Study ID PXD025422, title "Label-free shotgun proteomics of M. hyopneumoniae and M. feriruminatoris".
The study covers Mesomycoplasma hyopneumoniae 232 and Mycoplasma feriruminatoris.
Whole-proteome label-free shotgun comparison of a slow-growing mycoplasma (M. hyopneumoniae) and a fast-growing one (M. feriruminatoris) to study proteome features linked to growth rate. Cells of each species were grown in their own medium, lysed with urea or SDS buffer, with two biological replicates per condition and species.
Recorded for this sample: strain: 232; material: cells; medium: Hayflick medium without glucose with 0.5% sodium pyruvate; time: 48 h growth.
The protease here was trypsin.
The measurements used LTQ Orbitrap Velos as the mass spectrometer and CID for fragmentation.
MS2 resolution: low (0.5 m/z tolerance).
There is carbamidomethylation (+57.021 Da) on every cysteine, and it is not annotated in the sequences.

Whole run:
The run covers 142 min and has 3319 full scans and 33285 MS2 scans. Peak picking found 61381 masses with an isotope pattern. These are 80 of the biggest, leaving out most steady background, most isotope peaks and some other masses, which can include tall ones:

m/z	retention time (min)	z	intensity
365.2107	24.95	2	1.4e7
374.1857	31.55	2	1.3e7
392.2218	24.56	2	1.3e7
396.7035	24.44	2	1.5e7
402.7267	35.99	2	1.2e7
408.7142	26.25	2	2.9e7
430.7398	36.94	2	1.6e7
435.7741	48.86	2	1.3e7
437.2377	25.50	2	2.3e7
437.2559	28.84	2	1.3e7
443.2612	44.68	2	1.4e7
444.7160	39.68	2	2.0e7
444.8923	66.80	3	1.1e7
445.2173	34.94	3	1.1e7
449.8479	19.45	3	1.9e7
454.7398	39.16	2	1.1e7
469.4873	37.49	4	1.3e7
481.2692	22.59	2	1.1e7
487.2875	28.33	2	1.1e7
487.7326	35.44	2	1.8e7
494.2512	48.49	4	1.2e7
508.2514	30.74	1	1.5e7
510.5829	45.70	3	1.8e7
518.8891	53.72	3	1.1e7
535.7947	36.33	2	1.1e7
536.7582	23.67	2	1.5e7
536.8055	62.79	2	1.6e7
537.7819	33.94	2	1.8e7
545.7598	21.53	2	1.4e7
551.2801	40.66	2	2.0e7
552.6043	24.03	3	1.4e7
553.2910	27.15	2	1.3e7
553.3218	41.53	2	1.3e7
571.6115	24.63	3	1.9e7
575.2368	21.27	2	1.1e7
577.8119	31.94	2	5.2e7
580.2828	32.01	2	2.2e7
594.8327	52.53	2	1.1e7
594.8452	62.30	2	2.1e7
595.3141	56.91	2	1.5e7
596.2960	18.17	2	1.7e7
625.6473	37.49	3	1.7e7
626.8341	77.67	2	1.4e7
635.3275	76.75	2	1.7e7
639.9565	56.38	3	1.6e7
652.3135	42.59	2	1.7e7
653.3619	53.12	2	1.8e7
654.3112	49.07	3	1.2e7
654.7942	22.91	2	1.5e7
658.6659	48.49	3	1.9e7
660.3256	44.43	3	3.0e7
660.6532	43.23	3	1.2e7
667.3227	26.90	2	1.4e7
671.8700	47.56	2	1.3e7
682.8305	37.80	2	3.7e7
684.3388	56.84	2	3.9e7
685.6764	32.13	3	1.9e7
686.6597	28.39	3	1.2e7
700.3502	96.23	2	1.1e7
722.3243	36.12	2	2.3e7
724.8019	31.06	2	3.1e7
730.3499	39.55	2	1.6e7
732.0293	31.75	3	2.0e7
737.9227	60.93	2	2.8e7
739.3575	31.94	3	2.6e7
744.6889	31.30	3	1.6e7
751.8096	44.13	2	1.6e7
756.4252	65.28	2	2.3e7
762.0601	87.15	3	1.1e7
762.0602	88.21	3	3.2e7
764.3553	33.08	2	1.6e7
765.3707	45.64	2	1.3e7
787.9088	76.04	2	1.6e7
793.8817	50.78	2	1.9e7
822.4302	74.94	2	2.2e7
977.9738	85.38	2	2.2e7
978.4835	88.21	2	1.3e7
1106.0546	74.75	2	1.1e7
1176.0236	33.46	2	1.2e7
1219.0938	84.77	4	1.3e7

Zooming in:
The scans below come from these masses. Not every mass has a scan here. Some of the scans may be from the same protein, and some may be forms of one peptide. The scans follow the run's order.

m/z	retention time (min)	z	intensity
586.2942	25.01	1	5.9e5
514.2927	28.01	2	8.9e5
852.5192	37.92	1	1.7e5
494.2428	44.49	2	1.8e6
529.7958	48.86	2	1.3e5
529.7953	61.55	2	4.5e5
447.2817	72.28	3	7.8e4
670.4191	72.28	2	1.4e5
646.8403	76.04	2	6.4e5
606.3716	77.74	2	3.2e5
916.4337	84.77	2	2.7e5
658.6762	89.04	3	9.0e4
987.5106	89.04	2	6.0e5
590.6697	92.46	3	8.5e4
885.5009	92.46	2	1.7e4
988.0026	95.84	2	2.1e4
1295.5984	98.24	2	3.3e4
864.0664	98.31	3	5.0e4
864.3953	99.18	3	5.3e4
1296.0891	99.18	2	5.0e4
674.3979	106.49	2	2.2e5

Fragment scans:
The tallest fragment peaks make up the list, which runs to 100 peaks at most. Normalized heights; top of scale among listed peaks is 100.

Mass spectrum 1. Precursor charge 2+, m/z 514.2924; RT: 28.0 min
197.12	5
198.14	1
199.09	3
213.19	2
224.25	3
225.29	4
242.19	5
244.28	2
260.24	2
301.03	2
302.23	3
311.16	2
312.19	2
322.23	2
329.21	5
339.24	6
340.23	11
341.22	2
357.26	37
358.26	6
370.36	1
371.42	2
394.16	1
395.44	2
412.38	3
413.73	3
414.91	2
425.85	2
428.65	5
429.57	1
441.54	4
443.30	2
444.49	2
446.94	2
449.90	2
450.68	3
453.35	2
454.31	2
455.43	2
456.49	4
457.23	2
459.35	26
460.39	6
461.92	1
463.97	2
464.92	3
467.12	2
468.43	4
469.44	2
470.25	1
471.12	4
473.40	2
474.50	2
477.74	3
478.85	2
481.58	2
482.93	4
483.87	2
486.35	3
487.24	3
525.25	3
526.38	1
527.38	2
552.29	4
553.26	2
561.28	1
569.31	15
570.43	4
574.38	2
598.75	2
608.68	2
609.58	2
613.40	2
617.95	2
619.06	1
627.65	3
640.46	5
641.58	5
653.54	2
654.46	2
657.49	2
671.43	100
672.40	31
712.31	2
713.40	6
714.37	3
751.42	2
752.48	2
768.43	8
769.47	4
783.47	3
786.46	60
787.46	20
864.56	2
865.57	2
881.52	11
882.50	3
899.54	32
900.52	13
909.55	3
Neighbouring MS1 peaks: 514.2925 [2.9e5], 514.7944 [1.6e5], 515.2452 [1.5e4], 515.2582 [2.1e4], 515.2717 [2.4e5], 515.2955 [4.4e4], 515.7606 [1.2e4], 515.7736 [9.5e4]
Proposed peptides: {"KIDPDAQIK": 0.99}
Source protein: Transcription termination/antitermination protein NusA (nusA, Q5ZZV4, Mesomycoplasma hyopneumoniae)
Fragment matches: 260.24 (y2), 459.35 (y4), 574.38 (y5), 671.43 (y6), 786.46 (y7), 899.54 (y8), 357.26 (b3), 454.31 (b4), 569.31 (b5), 640.46 (b6), 881.52 (b8), 224.25 (b2-18), 225.29 (b2-17), 339.24 (b3-18), 340.23 (b3-17), 552.29 (b5-17), 329.21 (a3), 358.26 (b3 13C), 460.39 (y4 13C), 553.26 (b5-17 13C), 570.43 (b5 13C), 672.40 (y6 13C), 787.46 (y7 13C), 900.52 (y8 13C)

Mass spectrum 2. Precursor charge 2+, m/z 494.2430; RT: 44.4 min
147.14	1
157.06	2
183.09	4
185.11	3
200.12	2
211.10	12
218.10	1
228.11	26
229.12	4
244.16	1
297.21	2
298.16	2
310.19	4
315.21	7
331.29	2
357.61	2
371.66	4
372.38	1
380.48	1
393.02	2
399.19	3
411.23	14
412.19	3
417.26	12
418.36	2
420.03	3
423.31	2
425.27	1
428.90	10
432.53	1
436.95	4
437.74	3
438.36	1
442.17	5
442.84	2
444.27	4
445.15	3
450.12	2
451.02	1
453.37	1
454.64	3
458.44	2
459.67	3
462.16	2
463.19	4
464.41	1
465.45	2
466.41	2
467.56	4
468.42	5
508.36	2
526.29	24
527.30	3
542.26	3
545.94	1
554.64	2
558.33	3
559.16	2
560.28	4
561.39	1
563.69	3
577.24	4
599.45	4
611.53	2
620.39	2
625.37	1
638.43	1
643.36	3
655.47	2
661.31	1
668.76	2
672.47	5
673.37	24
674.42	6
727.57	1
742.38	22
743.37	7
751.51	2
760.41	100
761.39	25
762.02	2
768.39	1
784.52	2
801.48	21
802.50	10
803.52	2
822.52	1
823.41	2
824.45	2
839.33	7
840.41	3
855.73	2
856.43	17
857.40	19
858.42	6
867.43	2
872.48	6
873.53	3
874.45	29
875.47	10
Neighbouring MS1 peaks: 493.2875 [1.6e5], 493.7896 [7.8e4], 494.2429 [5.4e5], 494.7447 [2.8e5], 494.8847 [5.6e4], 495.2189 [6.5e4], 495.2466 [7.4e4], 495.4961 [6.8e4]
Proposed peptides: {"INSFDTYK": 0.99}
Source protein: Small ribosomal subunit protein uS15 (rpsO, P0C0K0, Mesomycoplasma hyopneumoniae)
Fragment matches: 310.19 (y2), 411.23 (y3), 526.29 (y4), 673.37 (y5), 760.41 (y6), 874.45 (y7), 228.11 (b2), 315.21 (b3), 577.24 (b5), 742.38 (y6-18), 856.43 (y7-18), 857.40 (y7-17), 428.90 (y7-18^2), 211.10 (b2-17), 297.21 (b3-18), 444.27 (b4-18), 560.28 (b5-17), 824.45 (b7-17), 412.19 (y3 13C), 527.30 (y4 13C), 561.39 (b5-17 13C), 674.42 (y5 13C), 761.39 (y6 13C), 858.42 (y7-17 13C), 875.47 (y7 13C)

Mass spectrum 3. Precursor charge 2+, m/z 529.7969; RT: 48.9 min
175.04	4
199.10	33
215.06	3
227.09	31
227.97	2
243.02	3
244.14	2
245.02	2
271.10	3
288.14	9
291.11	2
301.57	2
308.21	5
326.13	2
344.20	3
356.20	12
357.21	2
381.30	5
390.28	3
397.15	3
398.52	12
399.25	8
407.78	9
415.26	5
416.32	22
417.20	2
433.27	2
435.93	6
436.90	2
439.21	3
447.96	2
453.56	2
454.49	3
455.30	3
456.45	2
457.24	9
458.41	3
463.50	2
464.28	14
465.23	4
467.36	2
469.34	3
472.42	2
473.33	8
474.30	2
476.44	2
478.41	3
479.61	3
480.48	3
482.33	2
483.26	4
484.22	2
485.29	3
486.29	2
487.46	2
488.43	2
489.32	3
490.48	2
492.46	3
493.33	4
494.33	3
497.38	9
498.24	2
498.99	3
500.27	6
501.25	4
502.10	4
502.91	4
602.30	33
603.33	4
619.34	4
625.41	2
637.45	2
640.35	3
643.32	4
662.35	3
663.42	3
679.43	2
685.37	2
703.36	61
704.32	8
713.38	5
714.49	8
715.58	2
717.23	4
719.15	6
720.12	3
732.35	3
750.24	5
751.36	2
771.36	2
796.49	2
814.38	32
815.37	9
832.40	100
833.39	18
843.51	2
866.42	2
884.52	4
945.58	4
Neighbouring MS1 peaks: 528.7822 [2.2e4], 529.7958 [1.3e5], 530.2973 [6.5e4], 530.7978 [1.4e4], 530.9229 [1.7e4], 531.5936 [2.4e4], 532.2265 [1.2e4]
Proposed peptides: {"LLETADQLR": 0.99}
Source protein: Single-stranded DNA-binding protein (mhp522, Q600D3, Mesomycoplasma hyopneumoniae)
Fragment matches: 175.04 (y1), 288.14 (y2), 416.32 (y3), 602.30 (y5), 703.36 (y6), 832.40 (y7), 473.33 (y8^2), 227.09 (b2), 356.20 (b3), 457.24 (b4), 643.32 (b6), 771.36 (b7), 884.52 (b8), 399.25 (y3-17), 685.37 (y6-18), 407.78 (y7-18^2), 464.28 (y8-18^2), 439.21 (b4-18), 866.42 (b8-18), 199.10 (a2), 357.21 (b3 13C), 417.20 (y3 13C), 458.41 (b4 13C), 603.33 (y5 13C), 704.32 (y6 13C), 833.39 (y7 13C)

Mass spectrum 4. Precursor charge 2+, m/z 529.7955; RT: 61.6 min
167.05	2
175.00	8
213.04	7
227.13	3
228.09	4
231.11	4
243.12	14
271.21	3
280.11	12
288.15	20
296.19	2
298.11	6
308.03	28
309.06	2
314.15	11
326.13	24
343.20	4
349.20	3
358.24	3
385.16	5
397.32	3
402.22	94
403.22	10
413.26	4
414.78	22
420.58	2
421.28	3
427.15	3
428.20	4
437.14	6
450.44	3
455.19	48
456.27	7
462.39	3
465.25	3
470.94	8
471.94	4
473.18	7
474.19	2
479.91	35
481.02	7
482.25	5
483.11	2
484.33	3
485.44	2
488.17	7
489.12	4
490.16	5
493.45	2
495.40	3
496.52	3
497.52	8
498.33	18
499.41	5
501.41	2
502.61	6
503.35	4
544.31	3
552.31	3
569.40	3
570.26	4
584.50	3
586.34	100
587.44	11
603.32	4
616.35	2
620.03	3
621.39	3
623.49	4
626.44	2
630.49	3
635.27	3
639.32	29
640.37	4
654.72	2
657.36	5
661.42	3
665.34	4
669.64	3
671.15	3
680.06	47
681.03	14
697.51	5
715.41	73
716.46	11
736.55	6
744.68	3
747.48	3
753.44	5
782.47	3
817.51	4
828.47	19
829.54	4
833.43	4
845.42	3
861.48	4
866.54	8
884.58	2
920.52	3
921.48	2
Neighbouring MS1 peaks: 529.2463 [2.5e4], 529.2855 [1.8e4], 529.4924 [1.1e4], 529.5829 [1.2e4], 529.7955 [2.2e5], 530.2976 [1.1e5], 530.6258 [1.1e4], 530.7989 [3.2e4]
Proposed peptides: {"ETIEALNIR": 0.99}
Source protein: Small ribosomal subunit protein uS15 (rpsO, P0C0K0, Mesomycoplasma hyopneumoniae)
Fragment matches: 288.15 (y2), 402.22 (y3), 586.34 (y5), 715.41 (y6), 828.47 (y7), 414.78 (y7^2), 231.11 (b2), 473.18 (b4), 544.31 (b5), 657.36 (b6), 385.16 (y3-17), 498.33 (y4-17), 213.04 (b2-18), 326.13 (b3-18), 455.19 (b4-18), 639.32 (b6-18), 753.44 (b7-18), 866.54 (b8-18), 403.22 (y3 13C), 456.27 (b4-18 13C), 474.19 (b4 13C), 499.41 (y4-17 13C), 587.44 (y5 13C), 640.37 (b6-18 13C), 716.46 (y6 13C), 829.54 (y7 13C)

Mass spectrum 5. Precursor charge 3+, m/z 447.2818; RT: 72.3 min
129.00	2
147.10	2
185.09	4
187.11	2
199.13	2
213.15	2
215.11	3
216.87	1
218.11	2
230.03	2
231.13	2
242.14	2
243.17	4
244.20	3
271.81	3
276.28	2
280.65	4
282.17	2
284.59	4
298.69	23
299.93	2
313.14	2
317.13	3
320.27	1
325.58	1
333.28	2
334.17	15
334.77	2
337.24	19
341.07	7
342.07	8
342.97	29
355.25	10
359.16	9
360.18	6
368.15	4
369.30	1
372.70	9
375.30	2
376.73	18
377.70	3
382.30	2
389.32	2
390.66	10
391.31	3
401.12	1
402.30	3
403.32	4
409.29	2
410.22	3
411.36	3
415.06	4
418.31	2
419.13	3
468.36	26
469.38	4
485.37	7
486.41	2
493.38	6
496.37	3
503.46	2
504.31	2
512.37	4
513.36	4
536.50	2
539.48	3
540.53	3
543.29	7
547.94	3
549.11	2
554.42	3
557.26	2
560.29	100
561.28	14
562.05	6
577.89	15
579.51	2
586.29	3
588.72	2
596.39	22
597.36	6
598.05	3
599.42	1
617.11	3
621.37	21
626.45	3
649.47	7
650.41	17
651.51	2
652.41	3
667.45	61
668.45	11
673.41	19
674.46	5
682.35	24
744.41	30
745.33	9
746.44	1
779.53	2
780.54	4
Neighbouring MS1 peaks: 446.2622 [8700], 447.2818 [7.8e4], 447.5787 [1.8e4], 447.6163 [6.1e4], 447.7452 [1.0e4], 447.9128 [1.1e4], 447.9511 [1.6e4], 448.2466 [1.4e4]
Proposed peptides: {"KLIIQAIQDVAK": 0.99}
Source protein: Transcription termination/antitermination protein NusA (nusA, Q5ZZV4, Mesomycoplasma hyopneumoniae)
Fragment matches: 218.11 (y2), 317.13 (y3), 560.29 (y5), 673.41 (y6), 744.41 (y7), 372.70 (y7^2), 242.14 (b2), 355.25 (b3), 468.36 (b4), 596.39 (b5), 298.69 (b5^2), 667.45 (b6), 334.17 (b6^2), 780.54 (b7), 390.66 (b7^2), 543.29 (y5-17), 650.41 (b6-17), 337.24 (y6^2 or b3-18), 469.38 (b4 13C), 561.28 (y5 13C), 651.51 (b6-17 13C), 668.45 (b6 13C), 674.46 (y6 13C), 745.33 (y7 13C)

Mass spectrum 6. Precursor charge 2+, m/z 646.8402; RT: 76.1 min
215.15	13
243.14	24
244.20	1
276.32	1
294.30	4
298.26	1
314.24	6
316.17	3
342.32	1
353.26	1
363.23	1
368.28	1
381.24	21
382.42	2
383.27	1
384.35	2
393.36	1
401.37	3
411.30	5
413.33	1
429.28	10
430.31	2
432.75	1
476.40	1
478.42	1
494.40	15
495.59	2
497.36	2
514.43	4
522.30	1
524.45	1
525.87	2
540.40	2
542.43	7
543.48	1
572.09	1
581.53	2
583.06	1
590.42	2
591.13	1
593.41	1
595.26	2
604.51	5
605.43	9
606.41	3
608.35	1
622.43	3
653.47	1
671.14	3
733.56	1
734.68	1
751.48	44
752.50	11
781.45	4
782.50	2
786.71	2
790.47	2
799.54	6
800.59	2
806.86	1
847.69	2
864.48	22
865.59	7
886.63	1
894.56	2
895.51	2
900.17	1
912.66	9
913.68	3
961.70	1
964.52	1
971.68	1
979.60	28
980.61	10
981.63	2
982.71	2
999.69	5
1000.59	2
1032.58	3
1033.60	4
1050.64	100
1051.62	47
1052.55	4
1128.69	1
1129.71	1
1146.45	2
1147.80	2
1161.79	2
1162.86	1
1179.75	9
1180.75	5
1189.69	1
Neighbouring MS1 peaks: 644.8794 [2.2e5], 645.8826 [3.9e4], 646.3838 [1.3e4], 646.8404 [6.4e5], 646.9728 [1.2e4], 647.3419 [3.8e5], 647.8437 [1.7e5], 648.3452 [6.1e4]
Proposed peptides: {"IEADLEQLSFK": 0.99}
Source protein: Transcription termination/antitermination protein NusA (nusA, Q5ZZV4, Mesomycoplasma hyopneumoniae)
Fragment matches: 294.30 (y2), 381.24 (y3), 494.40 (y4), 622.43 (y5), 751.48 (y6), 864.48 (y7), 979.60 (y8), 1050.64 (y9), 525.87 (y9^2), 1179.75 (y10), 243.14 (b2), 314.24 (b3), 429.28 (b4), 542.43 (b5), 799.54 (b7), 912.66 (b8), 999.69 (b9), 604.51 (y5-18), 605.43 (y5-17), 1032.58 (y9-18), 1033.60 (y9-17), 411.30 (b4-18), 781.45 (b7-18), 894.56 (b8-18), 215.15 (a2), 401.37 (a4), 514.43 (a5), 382.42 (y3 13C), 430.31 (b4 13C), 495.59 (y4 13C), 543.48 (b5 13C), 606.41 (y5-17 13C), 752.50 (y6 13C), 800.59 (b7 13C), 865.59 (y7 13C), 913.68 (b8 13C), 980.61 (y8 13C), 1000.59 (b9 13C), 1051.62 (y9 13C), 1180.75 (y10 13C)

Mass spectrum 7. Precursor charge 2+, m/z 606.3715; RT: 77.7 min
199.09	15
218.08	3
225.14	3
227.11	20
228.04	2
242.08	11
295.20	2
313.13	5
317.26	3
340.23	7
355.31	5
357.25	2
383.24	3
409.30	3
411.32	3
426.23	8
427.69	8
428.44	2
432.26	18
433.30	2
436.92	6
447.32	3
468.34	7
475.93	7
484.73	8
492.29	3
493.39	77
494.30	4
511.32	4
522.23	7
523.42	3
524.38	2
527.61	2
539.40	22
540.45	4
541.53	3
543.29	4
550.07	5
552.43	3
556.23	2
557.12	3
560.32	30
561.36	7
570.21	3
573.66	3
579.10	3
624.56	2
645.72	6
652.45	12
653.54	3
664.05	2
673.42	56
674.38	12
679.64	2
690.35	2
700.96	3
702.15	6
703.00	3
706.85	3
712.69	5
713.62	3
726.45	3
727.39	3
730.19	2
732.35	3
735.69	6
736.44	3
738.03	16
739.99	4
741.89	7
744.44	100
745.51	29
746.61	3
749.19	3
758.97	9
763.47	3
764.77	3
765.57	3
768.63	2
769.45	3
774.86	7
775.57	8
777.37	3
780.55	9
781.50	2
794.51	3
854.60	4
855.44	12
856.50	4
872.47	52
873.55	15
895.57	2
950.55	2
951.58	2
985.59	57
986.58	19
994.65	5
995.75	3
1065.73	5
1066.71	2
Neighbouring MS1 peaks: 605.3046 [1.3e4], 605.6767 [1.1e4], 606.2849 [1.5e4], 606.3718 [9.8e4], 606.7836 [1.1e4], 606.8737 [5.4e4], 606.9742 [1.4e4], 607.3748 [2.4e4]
Relative to scan 5, the neutral mass is about 128.10 Da lighter. Recurring here: that scan's y2, y3, y5, y6 and y7. Shifted by that mass: scan 5's b3 to 227.11 (b2 here), b4 to 340.23 (b3 here), b5 to 468.34 (b4 here), b6 to 539.40 (b5 here), b7 to 652.45 (b6 here).
Proposed peptides: {"LIIQAIQDVAK": 0.99}
Source protein: Transcription termination/antitermination protein NusA (nusA, Q5ZZV4, Mesomycoplasma hyopneumoniae)
Fragment matches: 218.08 (y2), 317.26 (y3), 432.26 (y4), 560.32 (y5), 673.42 (y6), 744.44 (y7), 872.47 (y8), 985.59 (y9), 493.39 (y9^2), 227.11 (b2), 340.23 (b3), 468.34 (b4), 539.40 (b5), 652.45 (b6), 780.55 (b7), 895.57 (b8), 994.65 (b9), 1065.73 (b10), 543.29 (y5-17), 726.45 (y7-18), 727.39 (y7-17), 855.44 (y8-17), 763.47 (b7-17), 199.09 (a2), 433.30 (y4 13C), 540.45 (b5 13C), 561.36 (y5 13C), 653.54 (b6 13C), 674.38 (y6 13C), 745.51 (y7 13C), 781.50 (b7 13C), 856.50 (y8-17 13C), 873.55 (y8 13C), 986.58 (y9 13C), 995.75 (b9 13C), 1066.71 (b10 13C)

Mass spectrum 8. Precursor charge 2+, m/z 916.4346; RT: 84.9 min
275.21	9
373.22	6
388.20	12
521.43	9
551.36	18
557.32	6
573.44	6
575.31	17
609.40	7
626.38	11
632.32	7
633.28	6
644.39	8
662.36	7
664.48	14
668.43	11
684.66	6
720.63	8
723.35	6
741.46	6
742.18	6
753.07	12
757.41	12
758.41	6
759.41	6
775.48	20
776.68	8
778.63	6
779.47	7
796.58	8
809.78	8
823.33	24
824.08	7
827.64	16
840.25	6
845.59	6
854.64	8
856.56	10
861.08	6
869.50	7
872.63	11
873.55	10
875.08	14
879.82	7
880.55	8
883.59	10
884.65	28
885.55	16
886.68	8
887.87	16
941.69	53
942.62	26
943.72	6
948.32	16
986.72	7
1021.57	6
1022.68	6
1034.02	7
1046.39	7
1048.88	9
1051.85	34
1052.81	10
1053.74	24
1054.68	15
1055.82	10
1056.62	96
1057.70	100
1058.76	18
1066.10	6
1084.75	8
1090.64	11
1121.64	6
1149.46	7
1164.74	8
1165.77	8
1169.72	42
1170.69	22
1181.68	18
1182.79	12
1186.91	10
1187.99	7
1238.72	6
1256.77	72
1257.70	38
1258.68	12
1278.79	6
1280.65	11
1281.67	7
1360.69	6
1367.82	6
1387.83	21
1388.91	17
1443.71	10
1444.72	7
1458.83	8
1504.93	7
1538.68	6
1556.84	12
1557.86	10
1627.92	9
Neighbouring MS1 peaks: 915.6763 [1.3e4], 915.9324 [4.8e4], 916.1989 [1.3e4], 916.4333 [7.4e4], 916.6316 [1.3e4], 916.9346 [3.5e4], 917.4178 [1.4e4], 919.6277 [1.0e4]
Proposed peptides: no reliable match

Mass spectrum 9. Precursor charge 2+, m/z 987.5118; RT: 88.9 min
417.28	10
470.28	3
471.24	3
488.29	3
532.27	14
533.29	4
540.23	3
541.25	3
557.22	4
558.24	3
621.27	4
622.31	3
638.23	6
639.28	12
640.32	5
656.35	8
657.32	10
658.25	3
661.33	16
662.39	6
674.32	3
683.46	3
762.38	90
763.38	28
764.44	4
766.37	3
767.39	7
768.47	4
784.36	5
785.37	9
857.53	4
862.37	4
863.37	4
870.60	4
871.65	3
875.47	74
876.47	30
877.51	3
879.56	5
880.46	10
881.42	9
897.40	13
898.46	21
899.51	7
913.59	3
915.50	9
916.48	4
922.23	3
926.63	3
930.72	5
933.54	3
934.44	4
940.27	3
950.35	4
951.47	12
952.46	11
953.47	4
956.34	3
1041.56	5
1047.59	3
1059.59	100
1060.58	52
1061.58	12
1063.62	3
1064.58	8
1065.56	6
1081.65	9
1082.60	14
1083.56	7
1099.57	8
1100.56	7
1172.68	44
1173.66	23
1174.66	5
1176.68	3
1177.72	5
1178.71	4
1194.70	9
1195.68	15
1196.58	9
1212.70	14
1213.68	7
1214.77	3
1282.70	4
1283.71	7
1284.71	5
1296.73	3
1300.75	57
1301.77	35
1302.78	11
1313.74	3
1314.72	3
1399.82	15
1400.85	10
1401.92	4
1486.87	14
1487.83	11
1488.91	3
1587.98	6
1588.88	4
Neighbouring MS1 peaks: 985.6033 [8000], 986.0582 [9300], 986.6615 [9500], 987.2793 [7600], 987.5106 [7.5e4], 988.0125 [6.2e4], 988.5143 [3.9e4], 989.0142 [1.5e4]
Proposed peptides: {"NTGNTSVQIALLTEDIER": 0.99}
Source protein: Small ribosomal subunit protein uS15 (rpsO, P0C0K0, Mesomycoplasma hyopneumoniae)
Fragment matches: 417.28 (y3), 532.27 (y4), 661.33 (y5), 762.38 (y6), 875.47 (y7), 1059.59 (y9), 1172.68 (y10), 1300.75 (y11), 1399.82 (y12), 1486.87 (y13), 1587.98 (y14), 880.46 (y16^2), 488.29 (b5), 674.32 (b7), 915.50 (b9), 1099.57 (b11), 1212.70 (b12), 1313.74 (b13), 857.53 (y7-18), 1041.56 (y9-18), 1282.70 (y11-18), 1283.71 (y11-17), 470.28 (b5-18), 471.24 (b5-17), 557.22 (b6-18), 656.35 (b7-18), 657.32 (b7-17), 784.36 (b8-18), 785.37 (b8-17), 897.40 (b9-18), 898.46 (b9-17), 1081.65 (b11-18), 1082.60 (b11-17), 1194.70 (b12-18), 1195.68 (b12-17), 1296.73 (b13-17), 533.29 (y4 13C), 658.25 (b7-17 13C), 662.39 (y5 13C), 763.38 (y6 13C), 876.47 (y7 13C), 899.51 (b9-17 13C), 916.48 (b9 13C), 1060.58 (y9 13C), 1083.56 (b11-17 13C), 1100.56 (b11 13C), 1173.66 (y10 13C), 1196.58 (b12-17 13C), 1213.68 (b12 13C), 1284.71 (y11-17 13C), 1301.77 (y11 13C), 1314.72 (b13 13C), 1400.85 (y12 13C), 1487.83 (y13 13C), 1588.88 (y14 13C)

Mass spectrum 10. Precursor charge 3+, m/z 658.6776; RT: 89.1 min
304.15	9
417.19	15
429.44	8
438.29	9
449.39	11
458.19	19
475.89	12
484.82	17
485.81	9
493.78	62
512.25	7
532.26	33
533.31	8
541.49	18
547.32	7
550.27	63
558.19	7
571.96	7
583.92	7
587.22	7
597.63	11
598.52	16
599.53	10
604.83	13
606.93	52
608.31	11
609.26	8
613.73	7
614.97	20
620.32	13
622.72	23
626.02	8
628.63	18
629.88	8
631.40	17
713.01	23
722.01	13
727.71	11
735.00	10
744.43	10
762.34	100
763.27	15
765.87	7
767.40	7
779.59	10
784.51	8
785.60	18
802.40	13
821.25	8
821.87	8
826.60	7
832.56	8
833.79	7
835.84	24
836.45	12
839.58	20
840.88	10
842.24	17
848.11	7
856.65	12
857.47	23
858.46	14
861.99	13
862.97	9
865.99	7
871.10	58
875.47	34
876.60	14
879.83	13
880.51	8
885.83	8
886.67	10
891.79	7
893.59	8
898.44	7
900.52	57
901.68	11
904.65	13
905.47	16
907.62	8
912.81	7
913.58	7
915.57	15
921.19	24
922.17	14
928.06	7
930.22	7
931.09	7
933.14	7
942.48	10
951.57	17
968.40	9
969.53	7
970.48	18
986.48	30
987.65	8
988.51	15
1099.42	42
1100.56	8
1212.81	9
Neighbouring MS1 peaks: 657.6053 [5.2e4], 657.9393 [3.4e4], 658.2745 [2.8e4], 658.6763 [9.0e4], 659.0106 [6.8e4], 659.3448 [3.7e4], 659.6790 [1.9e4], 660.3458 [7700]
The same neutral mass as scan 9, in a different charge state and at about the same time. Recurring here: that scan's b11, y3, y4, y6 and y7.
Proposed peptides: {"NTGNTSVQIALLTEDIER": 0.99}
Source protein: Small ribosomal subunit protein uS15 (rpsO, P0C0K0, Mesomycoplasma hyopneumoniae)
Fragment matches: 304.15 (y2), 417.19 (y3), 532.26 (y4), 762.34 (y6), 875.47 (y7), 438.29 (y7^2), 988.51 (y8), 802.40 (b8), 458.19 (b9^2), 986.48 (b10), 493.78 (b10^2), 1099.42 (b11), 550.27 (b11^2), 606.93 (b12^2), 722.01 (b14^2), 779.59 (b15^2), 835.84 (b16^2), 900.52 (b17^2), 857.47 (y7-18), 970.48 (y8-18), 871.10 (y16-18^2), 558.19 (b6-17), 898.44 (b9-17), 449.39 (b9-18^2), 713.01 (b14-18^2), 533.31 (y4 13C), 763.27 (y6 13C), 876.60 (y7 13C), 987.65 (b10 13C), 1100.56 (b11 13C)

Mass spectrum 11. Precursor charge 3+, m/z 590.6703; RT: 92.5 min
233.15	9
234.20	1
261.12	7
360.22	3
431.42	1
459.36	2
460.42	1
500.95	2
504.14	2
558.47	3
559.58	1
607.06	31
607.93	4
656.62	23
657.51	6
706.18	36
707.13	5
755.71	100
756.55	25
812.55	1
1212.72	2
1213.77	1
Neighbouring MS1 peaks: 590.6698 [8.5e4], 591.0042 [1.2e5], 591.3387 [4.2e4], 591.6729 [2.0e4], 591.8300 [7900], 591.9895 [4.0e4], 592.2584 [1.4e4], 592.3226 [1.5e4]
Proposed peptides: {"FIVVVPDFQHSLAIGK": 0.90}
Source protein: a variant or close relative of Transcription termination/antitermination protein NusA (nusA, Q5ZZV4, Mesomycoplasma hyopneumoniae)
Fragment matches: 1212.72 (y11), 607.06 (y11^2), 656.62 (y12^2), 706.18 (y13^2), 755.71 (y14^2), 261.12 (b2), 360.22 (b3), 459.36 (b4), 233.15 (a2), 1213.77 (y11 13C)

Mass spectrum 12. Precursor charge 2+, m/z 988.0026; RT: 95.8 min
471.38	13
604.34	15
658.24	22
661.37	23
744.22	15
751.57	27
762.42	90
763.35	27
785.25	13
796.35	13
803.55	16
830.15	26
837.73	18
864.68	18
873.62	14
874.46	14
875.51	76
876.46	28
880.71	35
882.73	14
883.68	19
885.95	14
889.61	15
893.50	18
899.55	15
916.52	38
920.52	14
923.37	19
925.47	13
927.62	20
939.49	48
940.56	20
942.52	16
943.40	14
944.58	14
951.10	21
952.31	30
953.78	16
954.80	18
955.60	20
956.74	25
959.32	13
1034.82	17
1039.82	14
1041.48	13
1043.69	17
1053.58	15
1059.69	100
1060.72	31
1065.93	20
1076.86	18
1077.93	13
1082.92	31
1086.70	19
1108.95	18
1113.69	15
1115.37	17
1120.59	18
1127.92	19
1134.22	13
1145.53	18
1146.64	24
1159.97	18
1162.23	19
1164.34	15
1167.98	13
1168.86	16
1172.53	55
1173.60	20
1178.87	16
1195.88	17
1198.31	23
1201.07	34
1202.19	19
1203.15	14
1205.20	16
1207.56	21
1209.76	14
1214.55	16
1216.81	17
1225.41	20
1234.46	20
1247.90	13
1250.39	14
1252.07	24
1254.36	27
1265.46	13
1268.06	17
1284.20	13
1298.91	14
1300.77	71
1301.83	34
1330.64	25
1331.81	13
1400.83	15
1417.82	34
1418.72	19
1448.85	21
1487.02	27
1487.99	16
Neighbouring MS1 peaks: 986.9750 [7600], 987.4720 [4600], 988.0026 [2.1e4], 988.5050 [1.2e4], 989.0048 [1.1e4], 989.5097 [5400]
Proposed peptides: {"N[Deamidated]TGNTSVQIALLTEDIER": 0.35, "NTGN[Deamidated]TSVQIALLTEDIER": 0.20, "NTGNTSVQ[Deamidated]IALLTEDIER": 0.10}
The fragments leave the site open.
Source protein: Small ribosomal subunit protein uS15 (rpsO, P0C0K0, Mesomycoplasma hyopneumoniae), if the peptide is right
Fragment matches (top candidate): 661.37 (y5), 762.42 (y6), 875.51 (y7), 1059.69 (y9), 1172.53 (y10), 1300.77 (y11), 803.55 (b8), 916.52 (b9), 658.24 (b7-17), 763.35 (y6 13C), 876.46 (y7 13C), 1060.72 (y9 13C), 1173.60 (y10 13C), 1301.83 (y11 13C)

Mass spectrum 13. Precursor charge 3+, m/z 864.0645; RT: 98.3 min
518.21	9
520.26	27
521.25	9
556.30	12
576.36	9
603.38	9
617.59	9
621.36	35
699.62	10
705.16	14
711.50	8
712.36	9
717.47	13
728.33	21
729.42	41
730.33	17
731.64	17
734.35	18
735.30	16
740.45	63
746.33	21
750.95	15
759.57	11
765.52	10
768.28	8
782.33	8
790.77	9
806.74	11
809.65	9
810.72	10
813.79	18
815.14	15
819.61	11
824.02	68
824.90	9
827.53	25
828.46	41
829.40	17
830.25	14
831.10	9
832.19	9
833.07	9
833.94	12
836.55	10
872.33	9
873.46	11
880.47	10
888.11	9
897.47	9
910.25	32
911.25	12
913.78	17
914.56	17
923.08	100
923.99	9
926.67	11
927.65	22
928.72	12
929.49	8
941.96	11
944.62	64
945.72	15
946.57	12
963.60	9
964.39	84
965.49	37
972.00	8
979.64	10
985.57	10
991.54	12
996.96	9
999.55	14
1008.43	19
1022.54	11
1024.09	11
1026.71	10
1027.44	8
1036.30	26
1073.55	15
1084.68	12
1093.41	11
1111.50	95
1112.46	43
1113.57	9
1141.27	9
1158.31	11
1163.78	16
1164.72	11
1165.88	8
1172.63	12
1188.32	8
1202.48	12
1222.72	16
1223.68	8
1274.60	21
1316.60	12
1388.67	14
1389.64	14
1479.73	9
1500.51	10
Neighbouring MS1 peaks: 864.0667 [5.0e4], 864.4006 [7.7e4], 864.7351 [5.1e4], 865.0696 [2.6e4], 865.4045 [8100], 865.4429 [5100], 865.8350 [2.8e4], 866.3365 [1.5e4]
Proposed peptides: {"VFNTNGIVVEENYFDDLTDEEK": 0.99}
Source protein: Transcription termination/antitermination protein NusA (nusA, Q5ZZV4, Mesomycoplasma hyopneumoniae)
Fragment matches: 520.26 (y4), 621.36 (y5), 734.35 (y6), 964.39 (y8), 1111.50 (y9), 1274.60 (y10), 1388.67 (y11), 759.57 (y12^2), 824.02 (y13^2), 873.46 (y14^2), 923.08 (y15^2), 979.64 (y16^2), 1172.63 (y20^2), 576.36 (b5), 746.33 (b7), 944.62 (b9), 1073.55 (b10), 1316.60 (b12), 1479.73 (b13), 740.45 (b13^2), 985.57 (b17^2), 1036.30 (b18^2), 1158.31 (b20^2), 1222.72 (b21^2), 729.42 (b7-17), 828.46 (b8-17), 521.25 (y4 13C), 730.33 (b7-17 13C), 829.40 (b8-17 13C), 945.72 (b9 13C), 965.49 (y8 13C), 1112.46 (y9 13C), 1389.64 (y11 13C)

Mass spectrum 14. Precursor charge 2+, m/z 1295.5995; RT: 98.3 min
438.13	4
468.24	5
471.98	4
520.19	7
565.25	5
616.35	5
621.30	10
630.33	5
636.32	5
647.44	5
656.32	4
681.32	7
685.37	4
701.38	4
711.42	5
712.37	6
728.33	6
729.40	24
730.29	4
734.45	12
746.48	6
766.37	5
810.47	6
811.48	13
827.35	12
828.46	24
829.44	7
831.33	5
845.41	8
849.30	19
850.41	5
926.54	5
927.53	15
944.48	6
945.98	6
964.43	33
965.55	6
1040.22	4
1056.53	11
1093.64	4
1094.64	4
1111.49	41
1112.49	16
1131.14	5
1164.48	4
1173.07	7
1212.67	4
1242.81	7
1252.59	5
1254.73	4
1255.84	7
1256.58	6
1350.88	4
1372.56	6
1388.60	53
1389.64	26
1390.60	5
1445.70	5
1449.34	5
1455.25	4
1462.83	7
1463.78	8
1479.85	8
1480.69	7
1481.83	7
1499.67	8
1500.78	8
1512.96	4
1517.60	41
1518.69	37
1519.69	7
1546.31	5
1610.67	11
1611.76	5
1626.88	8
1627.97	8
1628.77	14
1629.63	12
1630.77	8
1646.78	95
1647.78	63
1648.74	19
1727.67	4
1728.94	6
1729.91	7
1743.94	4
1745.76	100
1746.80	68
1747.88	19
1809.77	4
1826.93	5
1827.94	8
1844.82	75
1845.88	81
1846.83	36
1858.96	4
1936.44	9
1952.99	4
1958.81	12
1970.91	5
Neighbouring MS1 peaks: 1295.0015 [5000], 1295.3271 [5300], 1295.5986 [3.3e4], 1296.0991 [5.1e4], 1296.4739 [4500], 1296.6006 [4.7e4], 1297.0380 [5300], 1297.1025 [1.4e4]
Same neutral mass as scan 13, in a different charge state and at about the same time. Shared peaks include that scan's b9, b13, y4, y5, y6, y8, y9 and y11.
Proposed peptides: {"VFNTNGIVVEENYFDDLTDEEK": 0.99}
Source protein: Transcription termination/antitermination protein NusA (nusA, Q5ZZV4, Mesomycoplasma hyopneumoniae)
Fragment matches: 520.19 (y4), 621.30 (y5), 734.45 (y6), 849.30 (y7), 964.43 (y8), 1111.49 (y9), 1388.60 (y11), 1517.60 (y12), 1646.78 (y13), 1745.76 (y14), 1844.82 (y15), 746.48 (b7), 845.41 (b8), 944.48 (b9), 1479.85 (b13), 1626.88 (b14), 831.33 (y7-18), 1256.58 (y10-18), 1499.67 (y12-18), 1628.77 (y13-18), 1727.67 (y14-18), 616.35 (b6-17), 728.33 (b7-18), 729.40 (b7-17), 827.35 (b8-18), 828.46 (b8-17), 926.54 (b9-18), 927.53 (b9-17), 1056.53 (b10-17), 1952.99 (b17-17), 730.29 (b7-17 13C), 829.44 (b8-17 13C), 850.41 (y7 13C), 965.55 (y8 13C), 1112.49 (y9 13C), 1389.64 (y11 13C), 1480.69 (b13 13C), 1518.69 (y12 13C), 1627.97 (b14 13C), 1647.78 (y13 13C), 1746.80 (y14 13C), 1845.88 (y15 13C)

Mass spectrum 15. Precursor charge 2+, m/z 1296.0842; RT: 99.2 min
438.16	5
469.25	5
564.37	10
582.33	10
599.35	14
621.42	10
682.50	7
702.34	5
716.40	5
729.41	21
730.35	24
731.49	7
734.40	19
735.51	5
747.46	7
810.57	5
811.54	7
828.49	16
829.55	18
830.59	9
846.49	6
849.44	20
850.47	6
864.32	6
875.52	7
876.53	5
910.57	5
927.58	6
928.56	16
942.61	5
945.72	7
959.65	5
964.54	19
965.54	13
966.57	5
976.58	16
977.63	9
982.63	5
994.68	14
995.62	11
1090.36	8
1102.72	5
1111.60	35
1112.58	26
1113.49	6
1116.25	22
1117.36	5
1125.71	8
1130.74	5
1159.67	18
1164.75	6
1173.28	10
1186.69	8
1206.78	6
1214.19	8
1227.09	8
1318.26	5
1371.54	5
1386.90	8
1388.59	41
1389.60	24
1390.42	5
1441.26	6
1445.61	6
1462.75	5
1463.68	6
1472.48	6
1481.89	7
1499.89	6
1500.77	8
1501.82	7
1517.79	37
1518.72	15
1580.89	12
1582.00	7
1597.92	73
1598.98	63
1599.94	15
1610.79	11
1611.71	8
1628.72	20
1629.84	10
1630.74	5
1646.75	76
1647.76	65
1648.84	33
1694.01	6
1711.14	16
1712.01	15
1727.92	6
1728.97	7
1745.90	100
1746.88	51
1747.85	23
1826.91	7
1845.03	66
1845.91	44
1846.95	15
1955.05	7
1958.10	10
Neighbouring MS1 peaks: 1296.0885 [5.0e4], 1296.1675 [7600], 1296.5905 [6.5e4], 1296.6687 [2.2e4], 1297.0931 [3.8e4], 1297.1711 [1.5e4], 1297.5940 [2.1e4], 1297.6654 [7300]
Relative to scan 14, this peptide measures about 0.97 Da heavier. The peaks in common include that scan's y7, y8, y9, y11, y12, y13, y14 and y15.
Proposed peptides: {"VFNTN[Deamidated]GIVVEENYFDDLTDEEK": 0.90, "VFN[Deamidated]TNGIVVEENYFDDLTDEEK": 0.05}
The fragments leave the site open.
Source protein: Transcription termination/antitermination protein NusA (nusA, Q5ZZV4, Mesomycoplasma hyopneumoniae)
Fragment matches (top candidate): 621.42 (y5), 734.40 (y6), 849.44 (y7), 964.54 (y8), 1111.60 (y9), 1388.59 (y11), 1517.79 (y12), 1646.75 (y13), 1745.90 (y14), 1845.03 (y15), 1958.10 (y16), 1116.25 (y19^2), 1173.28 (y20^2), 747.46 (b7), 846.49 (b8), 945.72 (b9), 716.40 (y6-18), 1500.77 (y12-17), 1628.72 (y13-18), 1727.92 (y14-18), 1826.91 (y15-18), 729.41 (b7-18), 730.35 (b7-17), 828.49 (b8-18), 829.55 (b8-17), 927.58 (b9-18), 928.56 (b9-17), 1186.69 (b11-17), 1462.75 (b13-18), 1463.68 (b13-17), 1610.79 (b14-17), 731.49 (b7-17 13C), 735.51 (y6 13C), 830.59 (b8-17 13C), 850.47 (y7 13C), 965.54 (y8 13C), 1112.58 (y9 13C), 1389.60 (y11 13C), 1501.82 (y12-17 13C), 1518.72 (y12 13C), 1611.71 (b14-17 13C), 1629.84 (y13-18 13C), 1647.76 (y13 13C), 1746.88 (y14 13C), 1845.91 (y15 13C)

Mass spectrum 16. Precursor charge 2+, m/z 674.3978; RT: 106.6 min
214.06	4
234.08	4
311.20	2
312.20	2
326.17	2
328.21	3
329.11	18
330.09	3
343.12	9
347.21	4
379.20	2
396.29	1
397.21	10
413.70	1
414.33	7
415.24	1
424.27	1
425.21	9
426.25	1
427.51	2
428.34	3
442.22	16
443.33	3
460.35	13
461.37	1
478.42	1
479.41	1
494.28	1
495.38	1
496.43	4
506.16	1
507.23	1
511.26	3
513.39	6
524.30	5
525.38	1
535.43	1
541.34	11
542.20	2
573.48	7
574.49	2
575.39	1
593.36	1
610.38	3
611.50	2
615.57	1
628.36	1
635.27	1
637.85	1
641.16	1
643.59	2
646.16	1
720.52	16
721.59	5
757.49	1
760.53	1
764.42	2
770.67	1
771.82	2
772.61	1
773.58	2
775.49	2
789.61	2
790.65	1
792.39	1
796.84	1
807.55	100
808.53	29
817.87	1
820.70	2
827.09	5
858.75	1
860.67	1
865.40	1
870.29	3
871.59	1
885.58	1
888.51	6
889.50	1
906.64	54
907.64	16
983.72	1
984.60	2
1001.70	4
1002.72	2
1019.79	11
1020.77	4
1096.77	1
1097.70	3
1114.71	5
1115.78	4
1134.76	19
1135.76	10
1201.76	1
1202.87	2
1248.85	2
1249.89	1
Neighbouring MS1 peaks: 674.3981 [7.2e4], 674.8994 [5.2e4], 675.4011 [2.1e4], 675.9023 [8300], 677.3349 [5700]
Proposed peptides: {"VNDLVSFILLSK": 0.99}
Source protein: Transcription termination/antitermination protein NusA (nusA, Q5ZZV4, Mesomycoplasma hyopneumoniae)
Fragment matches: 234.08 (y2), 347.21 (y3), 460.35 (y4), 573.48 (y5), 720.52 (y6), 807.55 (y7), 906.64 (y8), 1019.79 (y9), 1134.76 (y10), 214.06 (b2), 329.11 (b3), 442.22 (b4), 541.34 (b5), 775.49 (b7), 888.51 (b8), 1114.71 (b10), 789.61 (y7-18), 312.20 (b3-17), 425.21 (b4-17), 524.30 (b5-17), 610.38 (b6-18), 984.60 (b9-17), 1097.70 (b10-17), 414.33 (a4), 513.39 (a5), 426.25 (b4-17 13C), 461.37 (y4 13C), 525.38 (b5-17 13C), 542.20 (b5 13C), 574.49 (y5 13C), 721.59 (y6 13C), 790.65 (y7-18 13C), 808.53 (y7 13C), 889.50 (b8 13C), 907.64 (y8 13C), 1020.77 (y9 13C), 1115.78 (b10 13C), 1135.76 (y10 13C)

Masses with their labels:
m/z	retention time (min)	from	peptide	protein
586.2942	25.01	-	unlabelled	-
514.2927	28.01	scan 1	KIDPDAQIK	nusA
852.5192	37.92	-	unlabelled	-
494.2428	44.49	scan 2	INSFDTYK	rpsO
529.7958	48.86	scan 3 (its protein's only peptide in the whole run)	LLETADQLR	mhp522 (rests on one peptide)
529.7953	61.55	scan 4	ETIEALNIR	rpsO
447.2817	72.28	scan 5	KLIIQAIQDVAK	nusA
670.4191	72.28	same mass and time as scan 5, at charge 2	KLIIQAIQDVAK	nusA
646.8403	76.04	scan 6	IEADLEQLSFK	nusA
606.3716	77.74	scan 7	LIIQAIQDVAK	nusA
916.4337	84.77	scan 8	unlabelled	-
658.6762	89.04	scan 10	NTGNTSVQIALLTEDIER	rpsO
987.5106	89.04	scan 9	NTGNTSVQIALLTEDIER	rpsO
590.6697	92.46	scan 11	FIVVVPDFQHSLAIGK	a variant or close relative of nusA
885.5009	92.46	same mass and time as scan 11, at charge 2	FIVVVPDFQHSLAIGK	a variant or close relative of nusA
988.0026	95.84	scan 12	N[Deamidated]TGNTSVQIALLTEDIER (only a guess)	rpsO, if the peptide is right
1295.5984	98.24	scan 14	VFNTNGIVVEENYFDDLTDEEK	nusA
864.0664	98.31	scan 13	VFNTNGIVVEENYFDDLTDEEK	nusA
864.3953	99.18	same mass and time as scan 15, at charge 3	VFNTN[Deamidated]GIVVEENYFDDLTDEEK (site uncertain)	nusA
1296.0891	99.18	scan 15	VFNTN[Deamidated]GIVVEENYFDDLTDEEK (site uncertain)	nusA
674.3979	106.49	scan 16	VNDLVSFILLSK	nusA

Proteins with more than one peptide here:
- Scans 1, 5, 6, 7, 11, 13, 14, 15 and 16: 7 peptides of Transcription termination/antitermination protein NusA (nusA, Q5ZZV4, Mesomycoplasma hyopneumoniae) or of its close relatives.
- Scans 2, 4, 9 and 10: 3 peptides of Small ribosomal subunit protein uS15 (rpsO, P0C0K0, Mesomycoplasma hyopneumoniae). These scans cover residues 20-37 and 71-87 of its 88 residues. Scan 12 may belong here too.